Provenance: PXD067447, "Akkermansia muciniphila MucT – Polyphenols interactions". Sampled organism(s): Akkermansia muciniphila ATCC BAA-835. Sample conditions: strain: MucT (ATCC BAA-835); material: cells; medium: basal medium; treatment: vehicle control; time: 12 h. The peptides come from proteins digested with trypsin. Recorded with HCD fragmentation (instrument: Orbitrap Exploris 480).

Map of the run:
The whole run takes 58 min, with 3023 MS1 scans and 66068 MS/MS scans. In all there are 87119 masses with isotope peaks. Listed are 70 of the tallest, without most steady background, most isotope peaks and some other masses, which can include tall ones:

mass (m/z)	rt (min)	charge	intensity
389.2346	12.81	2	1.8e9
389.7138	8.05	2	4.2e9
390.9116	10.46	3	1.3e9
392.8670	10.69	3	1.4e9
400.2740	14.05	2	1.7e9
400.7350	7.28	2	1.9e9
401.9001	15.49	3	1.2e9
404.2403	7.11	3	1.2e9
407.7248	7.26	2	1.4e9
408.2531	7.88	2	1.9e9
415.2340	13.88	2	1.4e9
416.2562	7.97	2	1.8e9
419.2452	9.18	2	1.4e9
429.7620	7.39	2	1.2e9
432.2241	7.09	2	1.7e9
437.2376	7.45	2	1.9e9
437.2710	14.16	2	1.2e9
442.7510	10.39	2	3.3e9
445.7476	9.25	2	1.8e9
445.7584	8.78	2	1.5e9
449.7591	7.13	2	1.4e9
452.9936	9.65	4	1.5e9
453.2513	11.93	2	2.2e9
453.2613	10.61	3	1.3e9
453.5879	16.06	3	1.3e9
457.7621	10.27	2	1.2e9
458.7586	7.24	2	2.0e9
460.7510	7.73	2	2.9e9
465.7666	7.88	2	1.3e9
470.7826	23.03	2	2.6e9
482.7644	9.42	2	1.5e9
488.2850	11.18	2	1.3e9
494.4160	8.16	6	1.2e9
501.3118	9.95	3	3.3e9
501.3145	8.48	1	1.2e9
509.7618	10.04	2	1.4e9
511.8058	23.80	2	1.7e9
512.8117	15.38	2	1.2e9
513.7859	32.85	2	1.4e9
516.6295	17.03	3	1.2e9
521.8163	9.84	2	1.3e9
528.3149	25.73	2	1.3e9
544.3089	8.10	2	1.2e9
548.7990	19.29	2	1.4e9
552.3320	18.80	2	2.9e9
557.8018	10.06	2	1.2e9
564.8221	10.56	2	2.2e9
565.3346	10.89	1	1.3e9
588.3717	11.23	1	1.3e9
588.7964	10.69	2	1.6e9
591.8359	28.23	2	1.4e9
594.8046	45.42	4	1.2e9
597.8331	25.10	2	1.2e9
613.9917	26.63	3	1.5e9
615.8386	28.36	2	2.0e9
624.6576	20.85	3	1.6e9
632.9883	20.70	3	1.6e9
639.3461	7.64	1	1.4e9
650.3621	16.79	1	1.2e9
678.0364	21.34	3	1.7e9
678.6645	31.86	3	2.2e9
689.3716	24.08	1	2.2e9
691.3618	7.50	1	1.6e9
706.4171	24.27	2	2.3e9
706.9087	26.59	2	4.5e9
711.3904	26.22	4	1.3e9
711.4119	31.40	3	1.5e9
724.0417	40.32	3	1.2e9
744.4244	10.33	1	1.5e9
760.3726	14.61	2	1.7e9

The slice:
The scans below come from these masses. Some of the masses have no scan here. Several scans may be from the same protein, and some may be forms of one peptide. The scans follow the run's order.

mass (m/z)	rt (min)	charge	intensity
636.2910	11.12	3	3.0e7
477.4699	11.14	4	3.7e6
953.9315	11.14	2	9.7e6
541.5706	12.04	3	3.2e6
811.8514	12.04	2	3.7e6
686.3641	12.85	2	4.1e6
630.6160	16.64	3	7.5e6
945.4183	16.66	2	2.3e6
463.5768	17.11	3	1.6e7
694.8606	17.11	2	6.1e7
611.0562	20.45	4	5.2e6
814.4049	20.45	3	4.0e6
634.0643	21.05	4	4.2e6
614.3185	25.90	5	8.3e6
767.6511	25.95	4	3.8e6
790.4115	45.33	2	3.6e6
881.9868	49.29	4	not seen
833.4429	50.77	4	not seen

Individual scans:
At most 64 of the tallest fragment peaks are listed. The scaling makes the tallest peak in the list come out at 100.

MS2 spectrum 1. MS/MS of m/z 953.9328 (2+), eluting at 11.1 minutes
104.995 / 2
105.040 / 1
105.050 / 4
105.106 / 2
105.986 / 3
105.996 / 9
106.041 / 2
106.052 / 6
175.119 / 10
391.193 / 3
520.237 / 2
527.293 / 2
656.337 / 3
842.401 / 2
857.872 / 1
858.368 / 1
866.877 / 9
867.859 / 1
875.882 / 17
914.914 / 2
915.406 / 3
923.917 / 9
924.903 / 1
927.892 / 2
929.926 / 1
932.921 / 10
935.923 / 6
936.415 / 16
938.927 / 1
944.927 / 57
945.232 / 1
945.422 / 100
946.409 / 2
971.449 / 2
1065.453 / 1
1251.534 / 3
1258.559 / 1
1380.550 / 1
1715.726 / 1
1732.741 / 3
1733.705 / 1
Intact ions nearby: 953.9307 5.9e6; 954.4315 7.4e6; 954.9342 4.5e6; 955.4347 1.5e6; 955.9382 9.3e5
First choice: QRIEEGEEMREESER
Est. probability: 0.99
Competing matches: none
Source protein: ATP synthase subunit b (atpF, B2UNX8)
Peak assignments: 175.119 [y1]; 391.193 [y3]; 520.237 [y4]; 936.415 [y7]; 1065.453 [y8]; 1251.534 [y10]; 527.293 [b4]; 656.337 [b5]; 842.401 [b7]; 971.449 [b8]; 1732.741 [b14]; 866.877 [b14²⁺]; 1715.726 [b14-NH3]; 857.872 [b14-H2O²⁺]; 858.368 [b14-NH3²⁺]; 944.927 [prec-H2O²⁺]; 945.422 [prec-NH3²⁺]

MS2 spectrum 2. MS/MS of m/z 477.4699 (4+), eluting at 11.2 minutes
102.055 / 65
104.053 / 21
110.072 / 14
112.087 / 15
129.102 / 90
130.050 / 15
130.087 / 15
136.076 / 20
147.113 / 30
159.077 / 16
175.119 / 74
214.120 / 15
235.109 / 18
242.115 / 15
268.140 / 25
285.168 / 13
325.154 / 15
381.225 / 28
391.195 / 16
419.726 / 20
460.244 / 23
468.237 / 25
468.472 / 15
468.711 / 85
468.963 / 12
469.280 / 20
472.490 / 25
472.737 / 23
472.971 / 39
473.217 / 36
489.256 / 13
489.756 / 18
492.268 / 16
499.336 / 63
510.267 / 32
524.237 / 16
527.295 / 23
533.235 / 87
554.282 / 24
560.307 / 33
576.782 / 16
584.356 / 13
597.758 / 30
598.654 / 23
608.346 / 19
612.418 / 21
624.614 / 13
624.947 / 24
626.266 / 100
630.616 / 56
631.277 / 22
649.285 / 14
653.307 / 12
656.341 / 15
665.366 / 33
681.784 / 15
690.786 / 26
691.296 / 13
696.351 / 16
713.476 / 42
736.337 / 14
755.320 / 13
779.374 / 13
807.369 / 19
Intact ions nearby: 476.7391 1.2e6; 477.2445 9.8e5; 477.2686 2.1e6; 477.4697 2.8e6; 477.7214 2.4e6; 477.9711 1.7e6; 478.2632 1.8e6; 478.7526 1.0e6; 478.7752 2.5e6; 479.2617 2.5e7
The same neutral mass as scan 1, at another charge and at about the same time. Recurring here: that scan's b4, b5, y1 and y3.
First choice: QRIEEGEEMREESER
Est. probability: 0.99
Competing matches: none
Source protein: ATP synthase subunit b (atpF, B2UNX8)
Peak assignments: 175.119 [y1]; 391.195 [y3]; 649.285 [y5]; 468.711 [y7²⁺]; 533.235 [y8²⁺]; 597.758 [y9²⁺]; 626.266 [y10²⁺]; 690.786 [y11²⁺]; 755.320 [y12²⁺]; 285.168 [b2]; 527.295 [b4]; 656.341 [b5]; 631.277 [y5-H2O]; 524.237 [y8-H2O²⁺]; 681.784 [y11-H2O²⁺]; 268.140 [b2-NH3]; 381.225 [b3-NH3]; 510.267 [b4-NH3]; 472.971 [prec-H2O⁴⁺]; 473.217 [prec-NH3⁴⁺]; 102.055 [immonium E]; 104.053 [immonium M]; 112.087 [immonium R-NH3]

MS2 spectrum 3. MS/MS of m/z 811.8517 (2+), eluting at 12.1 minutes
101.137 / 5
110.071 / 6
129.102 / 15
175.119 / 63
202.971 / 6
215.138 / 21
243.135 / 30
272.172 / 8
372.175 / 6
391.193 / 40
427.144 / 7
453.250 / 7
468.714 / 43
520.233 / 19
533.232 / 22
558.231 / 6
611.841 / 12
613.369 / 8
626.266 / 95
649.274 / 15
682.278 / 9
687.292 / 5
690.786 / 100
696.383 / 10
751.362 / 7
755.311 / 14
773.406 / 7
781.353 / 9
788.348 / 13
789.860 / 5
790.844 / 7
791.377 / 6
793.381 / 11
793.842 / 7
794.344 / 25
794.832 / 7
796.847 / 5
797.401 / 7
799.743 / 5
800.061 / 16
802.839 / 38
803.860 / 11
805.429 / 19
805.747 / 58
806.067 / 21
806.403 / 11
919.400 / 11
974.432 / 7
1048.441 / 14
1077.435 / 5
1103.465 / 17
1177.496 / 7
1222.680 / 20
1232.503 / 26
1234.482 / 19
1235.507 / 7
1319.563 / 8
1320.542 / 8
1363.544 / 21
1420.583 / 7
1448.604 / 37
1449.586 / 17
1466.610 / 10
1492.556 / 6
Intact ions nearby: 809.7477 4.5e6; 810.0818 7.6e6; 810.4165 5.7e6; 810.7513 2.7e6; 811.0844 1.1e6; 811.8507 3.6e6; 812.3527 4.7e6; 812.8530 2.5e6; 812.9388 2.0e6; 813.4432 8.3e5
Relative to scan 2, this peptide measures about 284.16 Da lighter. Recurring here: scan 2's y1, y3, y5, y7²⁺, y8²⁺, y10²⁺, y11²⁺ and y12²⁺. Shifted by that mass: that scan's b4 to 243.135 (b2 here), b5 to 372.175 (b3 here).
First choice: IEEGEEMREESER
Est. probability: 0.99
Competing matches: none
Source protein: ATP synthase subunit b (atpF, B2UNX8)
Peak assignments: 175.119 [y1]; 391.193 [y3]; 520.233 [y4]; 649.274 [y5]; 468.714 [y7²⁺]; 533.232 [y8²⁺]; 626.266 [y10²⁺]; 690.786 [y11²⁺]; 755.311 [y12²⁺]; 243.135 [b2]; 372.175 [b3]; 558.231 [b5]; 687.292 [b6]; 974.432 [b8]; 1103.465 [b9]; 1232.503 [b10]; 1319.563 [b11]; 1448.604 [b12]; 788.348 [y6-NH3]; 919.400 [y7-NH3]; 1048.441 [y8-NH3]; 1177.496 [y9-NH3]; 1234.482 [y10-NH3]; 1363.544 [y11-NH3]; 682.278 [y11-NH3²⁺]; 1492.556 [y12-NH3]; 215.138 [a2]; 1420.583 [a12]; 802.839 [prec-H2O²⁺]

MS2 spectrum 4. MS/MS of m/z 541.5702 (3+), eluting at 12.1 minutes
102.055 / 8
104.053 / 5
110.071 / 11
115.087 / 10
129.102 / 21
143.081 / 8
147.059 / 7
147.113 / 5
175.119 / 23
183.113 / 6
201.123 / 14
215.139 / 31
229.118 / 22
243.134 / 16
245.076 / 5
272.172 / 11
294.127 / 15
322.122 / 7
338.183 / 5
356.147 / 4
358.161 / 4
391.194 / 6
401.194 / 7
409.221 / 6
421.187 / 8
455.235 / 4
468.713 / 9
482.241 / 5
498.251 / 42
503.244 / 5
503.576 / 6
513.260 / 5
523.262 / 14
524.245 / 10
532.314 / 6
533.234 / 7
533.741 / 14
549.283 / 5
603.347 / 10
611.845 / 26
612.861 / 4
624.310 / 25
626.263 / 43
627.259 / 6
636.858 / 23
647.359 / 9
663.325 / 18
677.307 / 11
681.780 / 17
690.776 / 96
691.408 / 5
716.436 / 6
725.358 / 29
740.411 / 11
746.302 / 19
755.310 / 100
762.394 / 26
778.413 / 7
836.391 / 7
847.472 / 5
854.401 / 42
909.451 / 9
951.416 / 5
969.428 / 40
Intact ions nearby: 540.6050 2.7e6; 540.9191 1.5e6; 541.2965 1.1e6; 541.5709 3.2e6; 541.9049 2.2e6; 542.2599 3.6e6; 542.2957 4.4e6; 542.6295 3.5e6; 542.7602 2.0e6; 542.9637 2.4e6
Same neutral mass as scan 3, at another charge and at about the same time. Shared peaks include that scan's b2, y1, y3, y7²⁺, y8²⁺, y10²⁺ and y12²⁺.
First choice: IEEGEEMREESER
Est. probability: 0.99
Competing matches: none
Source protein: ATP synthase subunit b (atpF, B2UNX8)
Peak assignments: 175.119 [y1]; 391.194 [y3]; 468.713 [y7²⁺]; 533.234 [y8²⁺]; 626.263 [y10²⁺]; 755.310 [y12²⁺]; 243.134 [b2]; 681.780 [y11-H2O²⁺]; 746.302 [y12-H2O²⁺]; 215.139 [a2]; 102.055 [immonium E]; 104.053 [immonium M]
Probably co-isolated: KKSDYGVMLAEKQK/3 at m/z 542.29, with 147.113 [y1]; 603.347 [y5]; 778.413 [b7]; 847.472 [y7]; 909.451 [b8]

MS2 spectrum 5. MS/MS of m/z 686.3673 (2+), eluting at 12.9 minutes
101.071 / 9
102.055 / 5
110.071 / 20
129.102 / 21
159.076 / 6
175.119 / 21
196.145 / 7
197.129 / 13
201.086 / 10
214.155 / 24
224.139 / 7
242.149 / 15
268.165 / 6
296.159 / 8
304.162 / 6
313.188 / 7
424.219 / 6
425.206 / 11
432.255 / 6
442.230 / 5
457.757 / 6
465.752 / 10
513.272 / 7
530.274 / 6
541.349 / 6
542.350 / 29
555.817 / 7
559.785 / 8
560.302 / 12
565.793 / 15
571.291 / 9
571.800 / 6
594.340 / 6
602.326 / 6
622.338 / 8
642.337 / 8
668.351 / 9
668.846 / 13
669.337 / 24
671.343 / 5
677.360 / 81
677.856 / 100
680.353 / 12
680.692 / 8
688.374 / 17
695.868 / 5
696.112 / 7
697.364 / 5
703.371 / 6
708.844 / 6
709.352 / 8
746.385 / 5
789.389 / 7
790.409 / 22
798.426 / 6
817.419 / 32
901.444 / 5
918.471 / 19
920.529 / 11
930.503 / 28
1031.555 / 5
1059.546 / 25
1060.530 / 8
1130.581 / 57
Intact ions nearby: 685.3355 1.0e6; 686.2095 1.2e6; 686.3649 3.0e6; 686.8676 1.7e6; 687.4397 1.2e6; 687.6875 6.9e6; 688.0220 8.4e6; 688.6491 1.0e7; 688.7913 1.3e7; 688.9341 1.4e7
First choice: QLAELEQQKER
Est. probability: 0.99
Competing matches: none
Source protein: ATP synthase subunit b (atpF, B2UNX8)
Peak assignments: 175.119 [y1]; 304.162 [y2]; 432.255 [y3]; 688.374 [y5]; 817.419 [y6]; 930.503 [y7]; 465.752 [y7²⁺]; 1059.546 [y8]; 530.274 [y8²⁺]; 1130.581 [y9]; 565.793 [y9²⁺]; 622.338 [y10²⁺]; 242.149 [b2]; 313.188 [b3]; 442.230 [b4]; 671.343 [y5-NH3]; 224.139 [b2-H2O]; 296.159 [b3-NH3]; 424.219 [b4-H2O]; 425.206 [b4-NH3]; 101.071 [a1]; 214.155 [a2]; 677.360 [prec-H2O²⁺]; 677.856 [prec-NH3²⁺]; 201.086 [int AE]; 102.055 [immonium E]

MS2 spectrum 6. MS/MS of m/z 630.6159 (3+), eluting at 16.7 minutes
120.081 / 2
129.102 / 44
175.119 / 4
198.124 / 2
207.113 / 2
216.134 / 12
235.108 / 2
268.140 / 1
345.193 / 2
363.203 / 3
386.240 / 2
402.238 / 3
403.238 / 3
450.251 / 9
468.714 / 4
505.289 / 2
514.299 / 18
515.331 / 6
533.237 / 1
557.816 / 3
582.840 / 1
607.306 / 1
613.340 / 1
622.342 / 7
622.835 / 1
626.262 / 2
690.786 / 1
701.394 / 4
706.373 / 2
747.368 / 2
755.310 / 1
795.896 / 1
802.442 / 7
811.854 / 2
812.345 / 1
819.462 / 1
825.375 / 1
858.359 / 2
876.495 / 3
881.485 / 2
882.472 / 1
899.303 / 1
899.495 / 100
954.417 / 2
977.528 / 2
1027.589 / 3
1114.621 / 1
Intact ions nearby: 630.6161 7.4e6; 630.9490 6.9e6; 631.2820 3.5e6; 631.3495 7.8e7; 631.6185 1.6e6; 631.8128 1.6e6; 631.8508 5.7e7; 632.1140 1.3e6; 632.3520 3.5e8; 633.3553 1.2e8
Against scan 2, this peptide measures about 17.02 Da lighter. Shared peaks include scan 2's y1, y7²⁺, y8²⁺, y10²⁺, y11²⁺ and y12²⁺. Moved by the same mass: that scan's b2 to 268.140.
First choice: (pyro)-QRIEEGEEMREESER
Est. probability: 0.90
Competing matches: none
Source protein: ATP synthase subunit b (atpF, B2UNX8)
Peak assignments: 175.119 [y1]; 468.714 [y7²⁺]; 533.237 [y8²⁺]; 626.262 [y10²⁺]; 690.786 [y11²⁺]; 755.310 [y12²⁺]; 811.854 [y13²⁺]; 268.140 [b2]; 825.375 [b7]; 954.417 [b8]; 858.359 [b14²⁺]
Probably co-isolated: FSKPTADLVQR/2 at m/z 631.35, with 235.108 [b2]; 363.203 [b3]; 515.331 [y4]; 701.394 [y6]; 747.368 [b7]; 802.442 [y7]; 899.495 [y8]; 1027.589 [y9]; 1114.621 [y10]

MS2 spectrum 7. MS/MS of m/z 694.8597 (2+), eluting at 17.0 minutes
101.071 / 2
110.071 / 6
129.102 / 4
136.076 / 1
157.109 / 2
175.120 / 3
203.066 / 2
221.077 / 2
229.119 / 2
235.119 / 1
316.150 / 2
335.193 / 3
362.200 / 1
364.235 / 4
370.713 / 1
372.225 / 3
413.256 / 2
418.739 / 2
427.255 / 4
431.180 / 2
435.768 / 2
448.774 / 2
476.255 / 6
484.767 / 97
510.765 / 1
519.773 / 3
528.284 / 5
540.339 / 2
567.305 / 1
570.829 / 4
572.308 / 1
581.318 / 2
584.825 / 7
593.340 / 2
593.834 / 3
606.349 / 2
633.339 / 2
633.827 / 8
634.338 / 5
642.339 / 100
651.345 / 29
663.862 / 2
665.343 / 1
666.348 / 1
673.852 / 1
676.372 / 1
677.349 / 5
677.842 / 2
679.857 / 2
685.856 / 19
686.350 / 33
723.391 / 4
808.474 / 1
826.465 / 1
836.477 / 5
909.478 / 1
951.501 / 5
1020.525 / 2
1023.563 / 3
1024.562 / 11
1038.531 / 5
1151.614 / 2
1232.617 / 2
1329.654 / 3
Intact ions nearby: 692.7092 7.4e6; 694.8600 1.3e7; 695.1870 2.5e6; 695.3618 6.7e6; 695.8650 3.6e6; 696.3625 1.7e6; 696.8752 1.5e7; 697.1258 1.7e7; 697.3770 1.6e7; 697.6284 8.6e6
First choice: RINREAIDSLDS
Est. probability: 0.99
Competing matches: none
Source protein: ATP synthase subunit b (atpF, B2UNX8)
Peak assignments: 221.077 [y2]; 1232.617 [y11]; 540.339 [b4]; 370.713 [b6²⁺]; 427.255 [b7²⁺]; 484.767 [b8²⁺]; 528.284 [b9²⁺]; 584.825 [b10²⁺]; 642.339 [b11²⁺]; 203.066 [y2-H2O]; 316.150 [y3-H2O]; 723.391 [b6-NH3]; 362.200 [b6-NH3²⁺]; 836.477 [b7-NH3]; 418.739 [b7-NH3²⁺]; 951.501 [b8-NH3]; 476.255 [b8-NH3²⁺]; 1038.531 [b9-NH3]; 519.773 [b9-NH3²⁺]; 1151.614 [b10-NH3]; 633.339 [b11-H2O²⁺]; 633.827 [b11-NH3²⁺]; 685.856 [prec-H2O²⁺]; 686.350 [prec-NH3²⁺]; 229.119 [int ID]; 431.180 [int DSLD]

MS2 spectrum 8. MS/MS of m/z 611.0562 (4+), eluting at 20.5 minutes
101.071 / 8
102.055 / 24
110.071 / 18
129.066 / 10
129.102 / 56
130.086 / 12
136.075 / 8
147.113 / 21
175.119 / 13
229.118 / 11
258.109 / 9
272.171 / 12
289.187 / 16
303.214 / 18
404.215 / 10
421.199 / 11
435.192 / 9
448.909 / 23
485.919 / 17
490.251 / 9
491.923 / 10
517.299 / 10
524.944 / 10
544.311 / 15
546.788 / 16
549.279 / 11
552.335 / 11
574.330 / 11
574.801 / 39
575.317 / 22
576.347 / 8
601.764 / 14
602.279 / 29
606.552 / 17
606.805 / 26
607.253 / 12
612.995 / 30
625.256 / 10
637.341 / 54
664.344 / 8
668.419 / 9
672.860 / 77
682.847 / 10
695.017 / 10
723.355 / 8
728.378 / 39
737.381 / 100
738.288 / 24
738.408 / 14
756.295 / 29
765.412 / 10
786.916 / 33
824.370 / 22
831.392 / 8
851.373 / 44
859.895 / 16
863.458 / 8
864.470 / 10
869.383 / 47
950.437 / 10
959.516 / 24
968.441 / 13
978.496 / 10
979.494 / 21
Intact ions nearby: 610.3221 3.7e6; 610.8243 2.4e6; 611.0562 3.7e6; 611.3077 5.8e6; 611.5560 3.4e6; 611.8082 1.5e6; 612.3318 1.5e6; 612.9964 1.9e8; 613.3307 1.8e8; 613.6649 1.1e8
First choice: EQTHEMLVEAGEKGQEKIDAAK
Est. probability: 0.99
Competing matches: none
Source protein: ATP synthase subunit b (atpF, B2UNX8)
Peak assignments: 147.113 [y1]; 289.187 [y3]; 404.215 [y4]; 517.299 [y5]; 959.516 [y9]; 544.311 [y10²⁺]; 637.341 [y12²⁺]; 672.860 [y13²⁺]; 448.909 [y13³⁺]; 737.381 [y14²⁺]; 491.923 [y14³⁺]; 786.916 [y15²⁺]; 524.944 [y15³⁺]; 695.017 [y19³⁺]; 258.109 [b2]; 625.256 [b5]; 756.295 [b6]; 869.383 [b7]; 435.192 [b7²⁺]; 968.441 [b8]; 129.102 [y1-H2O]; 130.086 [y1-NH3]; 664.344 [y13-NH3²⁺]; 728.378 [y14-H2O²⁺]; 607.253 [b5-H2O]; 738.288 [b6-H2O]; 851.373 [b7-H2O]; 950.437 [b8-H2O]; 102.055 [a1]; 606.552 [prec-H2O⁴⁺]; 606.805 [prec-NH3⁴⁺]; 129.066 [int AG]; 229.118 [int VE]; 101.071 [immonium Q]; 110.071 [immonium H]

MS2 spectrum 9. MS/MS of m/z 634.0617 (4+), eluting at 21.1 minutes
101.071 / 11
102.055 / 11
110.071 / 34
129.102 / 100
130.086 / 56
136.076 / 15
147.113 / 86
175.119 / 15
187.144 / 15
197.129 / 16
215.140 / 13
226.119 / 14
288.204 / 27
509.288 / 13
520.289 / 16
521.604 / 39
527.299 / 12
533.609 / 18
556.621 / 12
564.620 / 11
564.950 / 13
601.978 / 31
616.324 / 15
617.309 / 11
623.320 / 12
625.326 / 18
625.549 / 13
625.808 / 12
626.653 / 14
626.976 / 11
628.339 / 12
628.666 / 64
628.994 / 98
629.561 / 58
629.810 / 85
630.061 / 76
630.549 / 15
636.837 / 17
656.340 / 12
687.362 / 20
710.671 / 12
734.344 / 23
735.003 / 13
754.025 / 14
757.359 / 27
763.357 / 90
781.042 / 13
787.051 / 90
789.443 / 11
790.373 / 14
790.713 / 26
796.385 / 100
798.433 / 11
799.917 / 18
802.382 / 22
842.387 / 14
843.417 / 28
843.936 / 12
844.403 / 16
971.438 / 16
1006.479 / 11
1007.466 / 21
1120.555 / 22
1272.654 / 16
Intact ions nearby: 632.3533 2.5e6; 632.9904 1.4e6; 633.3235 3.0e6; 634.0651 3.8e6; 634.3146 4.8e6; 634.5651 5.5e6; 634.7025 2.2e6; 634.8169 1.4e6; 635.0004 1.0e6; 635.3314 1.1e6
Relative to scan 1, the neutral mass is about 626.37 Da heavier. Recurring here: scan 1's b4, b5, b7 and b8.
First choice: QRIEEGEEMREESERQLASVK
Est. probability: 0.99
Competing matches: none
Source protein: ATP synthase subunit b (atpF, B2UNX8)
Peak assignments: 147.113 [y1]; 509.288 [y9²⁺]; 521.604 [y13³⁺]; 564.620 [y14³⁺]; 802.382 [y20³⁺]; 527.299 [b4]; 656.340 [b5]; 842.387 [b7]; 971.438 [b8]; 710.671 [b17³⁺]; 734.344 [b18³⁺]; 763.357 [b19³⁺]; 796.385 [b20³⁺]; 129.102 [y1-H2O]; 130.086 [y1-NH3]; 101.071 [a1]; 628.339 [a5]; 629.561 [prec-H2O⁴⁺]; 629.810 [prec-NH3⁴⁺]; 102.055 [immonium E]; 564.950 [y14³⁺ M+1]; 630.061 [prec-NH3⁴⁺ M+1]

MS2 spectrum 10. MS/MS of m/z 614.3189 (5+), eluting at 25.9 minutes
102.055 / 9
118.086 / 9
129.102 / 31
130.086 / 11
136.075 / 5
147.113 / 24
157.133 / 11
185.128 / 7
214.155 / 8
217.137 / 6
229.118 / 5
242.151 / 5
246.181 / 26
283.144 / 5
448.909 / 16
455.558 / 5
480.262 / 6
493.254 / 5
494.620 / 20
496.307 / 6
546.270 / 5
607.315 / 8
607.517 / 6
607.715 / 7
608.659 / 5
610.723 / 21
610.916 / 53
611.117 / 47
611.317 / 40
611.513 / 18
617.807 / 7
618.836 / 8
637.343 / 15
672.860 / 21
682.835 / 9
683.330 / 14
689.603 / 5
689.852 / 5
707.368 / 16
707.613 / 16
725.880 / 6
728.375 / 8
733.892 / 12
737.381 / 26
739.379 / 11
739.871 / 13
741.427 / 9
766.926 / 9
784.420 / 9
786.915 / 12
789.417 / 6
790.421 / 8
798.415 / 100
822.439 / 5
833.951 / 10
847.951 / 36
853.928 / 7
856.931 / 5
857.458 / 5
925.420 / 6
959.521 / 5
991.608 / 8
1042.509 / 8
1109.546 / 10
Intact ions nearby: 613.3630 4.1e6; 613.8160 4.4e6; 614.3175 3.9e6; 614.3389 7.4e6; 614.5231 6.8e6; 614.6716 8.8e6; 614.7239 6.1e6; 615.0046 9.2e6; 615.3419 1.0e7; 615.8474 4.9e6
Against scan 8, this peptide measures about 626.36 Da heavier. Recurring here: that scan's y1, y9, y12²⁺, y13²⁺, y13³⁺, y14²⁺ and y15²⁺.
First choice: QLASVKEQTHEMLVEAGEKGQEKIDAAK
Est. probability: 0.90
Competing matches: none
Source protein: ATP synthase subunit b (atpF, B2UNX8)
Peak assignments: 147.113 [y1]; 959.521 [y9]; 480.262 [y9²⁺]; 637.343 [y12²⁺]; 672.860 [y13²⁺]; 448.909 [y13³⁺]; 737.381 [y14²⁺]; 786.915 [y15²⁺]; 242.151 [b2]; 129.102 [y1-H2O]; 130.086 [y1-NH3]; 728.375 [y14-H2O²⁺]; 617.807 [b11-NH3²⁺]; 682.835 [b12-H2O²⁺]; 683.330 [b12-NH3²⁺]; 739.379 [b13-H2O²⁺]; 739.871 [b13-NH3²⁺]; 853.928 [b15-NH3²⁺]; 214.155 [a2]; 610.723 [prec-H2O⁵⁺]; 610.916 [prec-NH3⁵⁺]; 102.055 [immonium E]; 611.117 [prec-NH3⁵⁺ M+1]; 611.317 [prec-NH3⁵⁺ M+2]; 611.513 [prec-NH3⁵⁺ M+3]

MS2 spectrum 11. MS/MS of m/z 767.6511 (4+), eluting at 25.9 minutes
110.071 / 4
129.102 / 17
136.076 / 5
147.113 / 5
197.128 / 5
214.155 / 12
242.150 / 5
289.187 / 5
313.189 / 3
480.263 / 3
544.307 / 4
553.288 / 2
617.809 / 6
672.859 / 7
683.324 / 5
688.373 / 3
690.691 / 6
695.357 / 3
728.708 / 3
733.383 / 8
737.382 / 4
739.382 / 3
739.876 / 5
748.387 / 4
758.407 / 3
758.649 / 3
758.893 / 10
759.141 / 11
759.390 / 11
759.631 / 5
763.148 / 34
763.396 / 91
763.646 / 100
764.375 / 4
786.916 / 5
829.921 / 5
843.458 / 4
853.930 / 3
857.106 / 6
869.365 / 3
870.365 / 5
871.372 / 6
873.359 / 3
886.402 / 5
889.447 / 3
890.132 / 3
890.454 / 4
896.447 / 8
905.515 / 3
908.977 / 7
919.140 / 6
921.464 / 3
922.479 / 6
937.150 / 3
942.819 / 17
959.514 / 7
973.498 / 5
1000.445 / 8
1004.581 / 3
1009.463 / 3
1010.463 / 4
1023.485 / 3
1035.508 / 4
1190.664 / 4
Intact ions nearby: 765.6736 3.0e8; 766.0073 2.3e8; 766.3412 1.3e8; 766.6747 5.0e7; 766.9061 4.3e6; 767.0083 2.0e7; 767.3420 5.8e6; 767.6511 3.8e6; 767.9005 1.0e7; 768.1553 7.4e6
Same neutral mass as scan 10, in a different charge state and at about the same time. Shared peaks include scan 10's b2, y1, y9, y9²⁺, y13²⁺, y14²⁺ and y15²⁺.
First choice: QLASVKEQTHEMLVEAGEKGQEKIDAAK
Est. probability: 0.99
Competing matches: none
Source protein: ATP synthase subunit b (atpF, B2UNX8)
Peak assignments: 147.113 [y1]; 289.187 [y3]; 959.514 [y9]; 480.263 [y9²⁺]; 544.307 [y10²⁺]; 672.859 [y13²⁺]; 737.382 [y14²⁺]; 786.916 [y15²⁺]; 843.458 [y16²⁺]; 908.977 [y17²⁺]; 973.498 [y18²⁺]; 728.708 [y20³⁺]; 857.106 [y23³⁺]; 890.132 [y24³⁺]; 919.140 [y25³⁺]; 942.819 [y26³⁺]; 242.150 [b2]; 313.189 [b3]; 748.387 [b13²⁺]; 129.102 [y1-H2O]; 553.288 [b10-NH3²⁺]; 617.809 [b11-NH3²⁺]; 683.324 [b12-NH3²⁺]; 739.382 [b13-H2O²⁺]; 739.876 [b13-NH3²⁺]; 853.930 [b15-NH3²⁺]; 889.447 [b16-NH3²⁺]; 214.155 [a2]; 763.148 [prec-H2O⁴⁺]; 763.396 [prec-NH3⁴⁺]; 110.071 [immonium H]; 763.646 [prec-NH3⁴⁺ M+1]
Probably co-isolated: GNQRVTDDNPEGKYQTLEKYGTDLTAR/4 at m/z 768.13, with 733.383 [y7]; 886.402 [b8]; 896.447 [y8]; 1000.445 [b9]

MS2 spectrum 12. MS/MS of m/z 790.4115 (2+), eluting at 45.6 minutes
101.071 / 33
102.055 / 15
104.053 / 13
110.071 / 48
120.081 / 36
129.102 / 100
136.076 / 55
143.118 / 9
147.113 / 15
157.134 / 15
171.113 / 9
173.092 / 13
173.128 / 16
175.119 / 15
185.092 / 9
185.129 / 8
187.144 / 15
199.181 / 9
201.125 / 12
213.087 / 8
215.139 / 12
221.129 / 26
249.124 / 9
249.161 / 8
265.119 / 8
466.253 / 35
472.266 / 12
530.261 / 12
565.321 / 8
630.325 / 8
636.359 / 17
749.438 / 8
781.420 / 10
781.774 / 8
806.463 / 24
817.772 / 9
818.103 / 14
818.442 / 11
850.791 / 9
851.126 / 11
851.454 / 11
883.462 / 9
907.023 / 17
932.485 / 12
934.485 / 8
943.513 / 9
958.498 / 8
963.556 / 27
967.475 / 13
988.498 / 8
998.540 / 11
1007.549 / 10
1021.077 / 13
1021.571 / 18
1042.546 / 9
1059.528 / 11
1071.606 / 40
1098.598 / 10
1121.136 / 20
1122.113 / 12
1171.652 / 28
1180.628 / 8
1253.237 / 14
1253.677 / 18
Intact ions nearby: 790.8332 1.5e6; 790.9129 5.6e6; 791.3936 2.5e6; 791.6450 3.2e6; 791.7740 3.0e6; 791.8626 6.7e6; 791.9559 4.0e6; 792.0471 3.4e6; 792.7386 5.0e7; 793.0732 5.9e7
First choice: unidentified

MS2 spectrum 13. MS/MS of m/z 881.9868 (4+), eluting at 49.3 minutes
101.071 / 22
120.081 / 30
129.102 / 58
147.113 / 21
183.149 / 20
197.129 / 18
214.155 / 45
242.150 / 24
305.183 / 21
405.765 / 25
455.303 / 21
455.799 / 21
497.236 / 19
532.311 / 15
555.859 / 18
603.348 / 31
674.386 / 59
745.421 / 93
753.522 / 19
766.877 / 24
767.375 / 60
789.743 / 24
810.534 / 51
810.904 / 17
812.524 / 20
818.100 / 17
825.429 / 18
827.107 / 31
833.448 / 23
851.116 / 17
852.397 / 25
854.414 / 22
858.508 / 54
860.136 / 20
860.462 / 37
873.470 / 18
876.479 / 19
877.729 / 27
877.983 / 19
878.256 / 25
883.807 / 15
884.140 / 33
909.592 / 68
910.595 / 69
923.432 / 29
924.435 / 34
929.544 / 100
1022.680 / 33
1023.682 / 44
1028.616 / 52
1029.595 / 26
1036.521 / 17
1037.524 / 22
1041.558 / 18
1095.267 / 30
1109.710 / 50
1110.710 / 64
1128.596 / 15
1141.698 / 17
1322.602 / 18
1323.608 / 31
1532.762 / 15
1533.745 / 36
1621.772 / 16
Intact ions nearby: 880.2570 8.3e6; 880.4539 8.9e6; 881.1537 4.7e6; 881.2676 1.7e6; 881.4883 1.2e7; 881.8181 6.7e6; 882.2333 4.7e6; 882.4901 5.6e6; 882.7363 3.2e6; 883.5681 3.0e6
First choice: QLAELEQQKEREALKEQFGQLVALAAAQVTGK
Est. probability: 0.90
Competing matches: none
Source protein: ATP synthase subunit b (atpF, B2UNX8)
Peak assignments: 147.113 [y1]; 305.183 [y3]; 532.311 [y5]; 603.348 [y6]; 674.386 [y7]; 745.421 [y8]; 858.508 [y9]; 929.544 [y10]; 1028.616 [y11]; 1141.698 [y12]; 1095.267 [y30³⁺]; 242.150 [b2]; 1128.596 [b19²⁺]; 129.102 [y1-H2O]; 825.429 [b14-NH3²⁺]; 101.071 [a1]; 214.155 [a2]; 877.729 [prec-NH3⁴⁺]; 120.081 [immonium F]; 877.983 [prec-NH3⁴⁺ M+1]

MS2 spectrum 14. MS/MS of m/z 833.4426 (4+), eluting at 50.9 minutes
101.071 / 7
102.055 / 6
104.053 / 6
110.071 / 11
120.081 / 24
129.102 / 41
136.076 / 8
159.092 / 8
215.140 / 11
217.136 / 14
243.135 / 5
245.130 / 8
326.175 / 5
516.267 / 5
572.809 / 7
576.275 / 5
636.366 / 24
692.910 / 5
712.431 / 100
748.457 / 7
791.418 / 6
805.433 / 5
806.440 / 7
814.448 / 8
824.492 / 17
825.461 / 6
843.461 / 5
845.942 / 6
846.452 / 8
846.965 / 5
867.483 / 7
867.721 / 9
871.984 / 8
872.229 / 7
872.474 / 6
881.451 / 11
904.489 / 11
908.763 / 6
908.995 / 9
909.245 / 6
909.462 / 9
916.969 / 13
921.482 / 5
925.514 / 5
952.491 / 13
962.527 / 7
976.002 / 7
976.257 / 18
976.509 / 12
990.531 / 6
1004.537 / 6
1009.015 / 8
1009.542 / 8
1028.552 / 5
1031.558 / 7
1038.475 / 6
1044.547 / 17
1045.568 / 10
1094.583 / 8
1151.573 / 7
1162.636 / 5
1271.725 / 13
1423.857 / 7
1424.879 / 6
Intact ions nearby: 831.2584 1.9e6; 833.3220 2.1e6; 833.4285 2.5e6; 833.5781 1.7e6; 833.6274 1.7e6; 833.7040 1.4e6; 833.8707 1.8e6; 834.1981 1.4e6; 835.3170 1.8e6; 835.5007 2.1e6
First choice: EALKEQFGQLVALAAAQVTGKMLTEEDQRR
Est. probability: 0.90
Competing matches: none
Source protein: ATP synthase subunit b (atpF, B2UNX8)
Peak assignments: 845.942 [y14²⁺]; 881.451 [y15²⁺]; 916.969 [y16²⁺]; 952.491 [y17²⁺]; 1009.015 [y18²⁺]; 1044.547 [y19²⁺]; 846.452 [b7]; 516.267 [b9²⁺]; 572.809 [b10²⁺]; 925.514 [b18-H2O²⁺]; 976.509 [b19-NH3²⁺]; 1004.537 [b20-H2O²⁺]; 102.055 [a1]; 101.071 [immonium Q]; 104.053 [immonium M]; 120.081 [immonium F]

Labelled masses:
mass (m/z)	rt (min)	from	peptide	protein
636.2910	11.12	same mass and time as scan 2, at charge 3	QRIEEGEEMREESER	atpF
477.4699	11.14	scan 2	QRIEEGEEMREESER	atpF
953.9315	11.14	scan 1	QRIEEGEEMREESER	atpF
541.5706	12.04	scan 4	IEEGEEMREESER	atpF
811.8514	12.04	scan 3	IEEGEEMREESER	atpF
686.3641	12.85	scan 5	QLAELEQQKER	atpF
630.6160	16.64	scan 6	(pyro)-QRIEEGEEMREESER	atpF
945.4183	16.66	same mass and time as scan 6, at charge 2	(pyro)-QRIEEGEEMREESER	atpF
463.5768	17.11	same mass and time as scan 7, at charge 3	RINREAIDSLDS	atpF
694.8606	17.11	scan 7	RINREAIDSLDS	atpF
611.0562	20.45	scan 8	EQTHEMLVEAGEKGQEKIDAAK	atpF
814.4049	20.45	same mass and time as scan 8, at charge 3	EQTHEMLVEAGEKGQEKIDAAK	atpF
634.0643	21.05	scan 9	QRIEEGEEMREESERQLASVK	atpF
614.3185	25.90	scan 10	QLASVKEQTHEMLVEAGEKGQEKIDAAK	atpF
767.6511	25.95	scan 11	QLASVKEQTHEMLVEAGEKGQEKIDAAK	atpF
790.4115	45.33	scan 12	unknown	-
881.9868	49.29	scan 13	QLAELEQQKEREALKEQFGQLVALAAAQVTGK	atpF
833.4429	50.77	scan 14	EALKEQFGQLVALAAAQVTGKMLTEEDQRR	atpF

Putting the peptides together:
- Scans 1, 2, 3, 4, 5, 6, 7, 8, 9, 10, 11, 13 and 14: 9 peptides of ATP synthase subunit b (atpF, B2UNX8). These scans cover residues 55-97 and 124-175 of its 175 residues.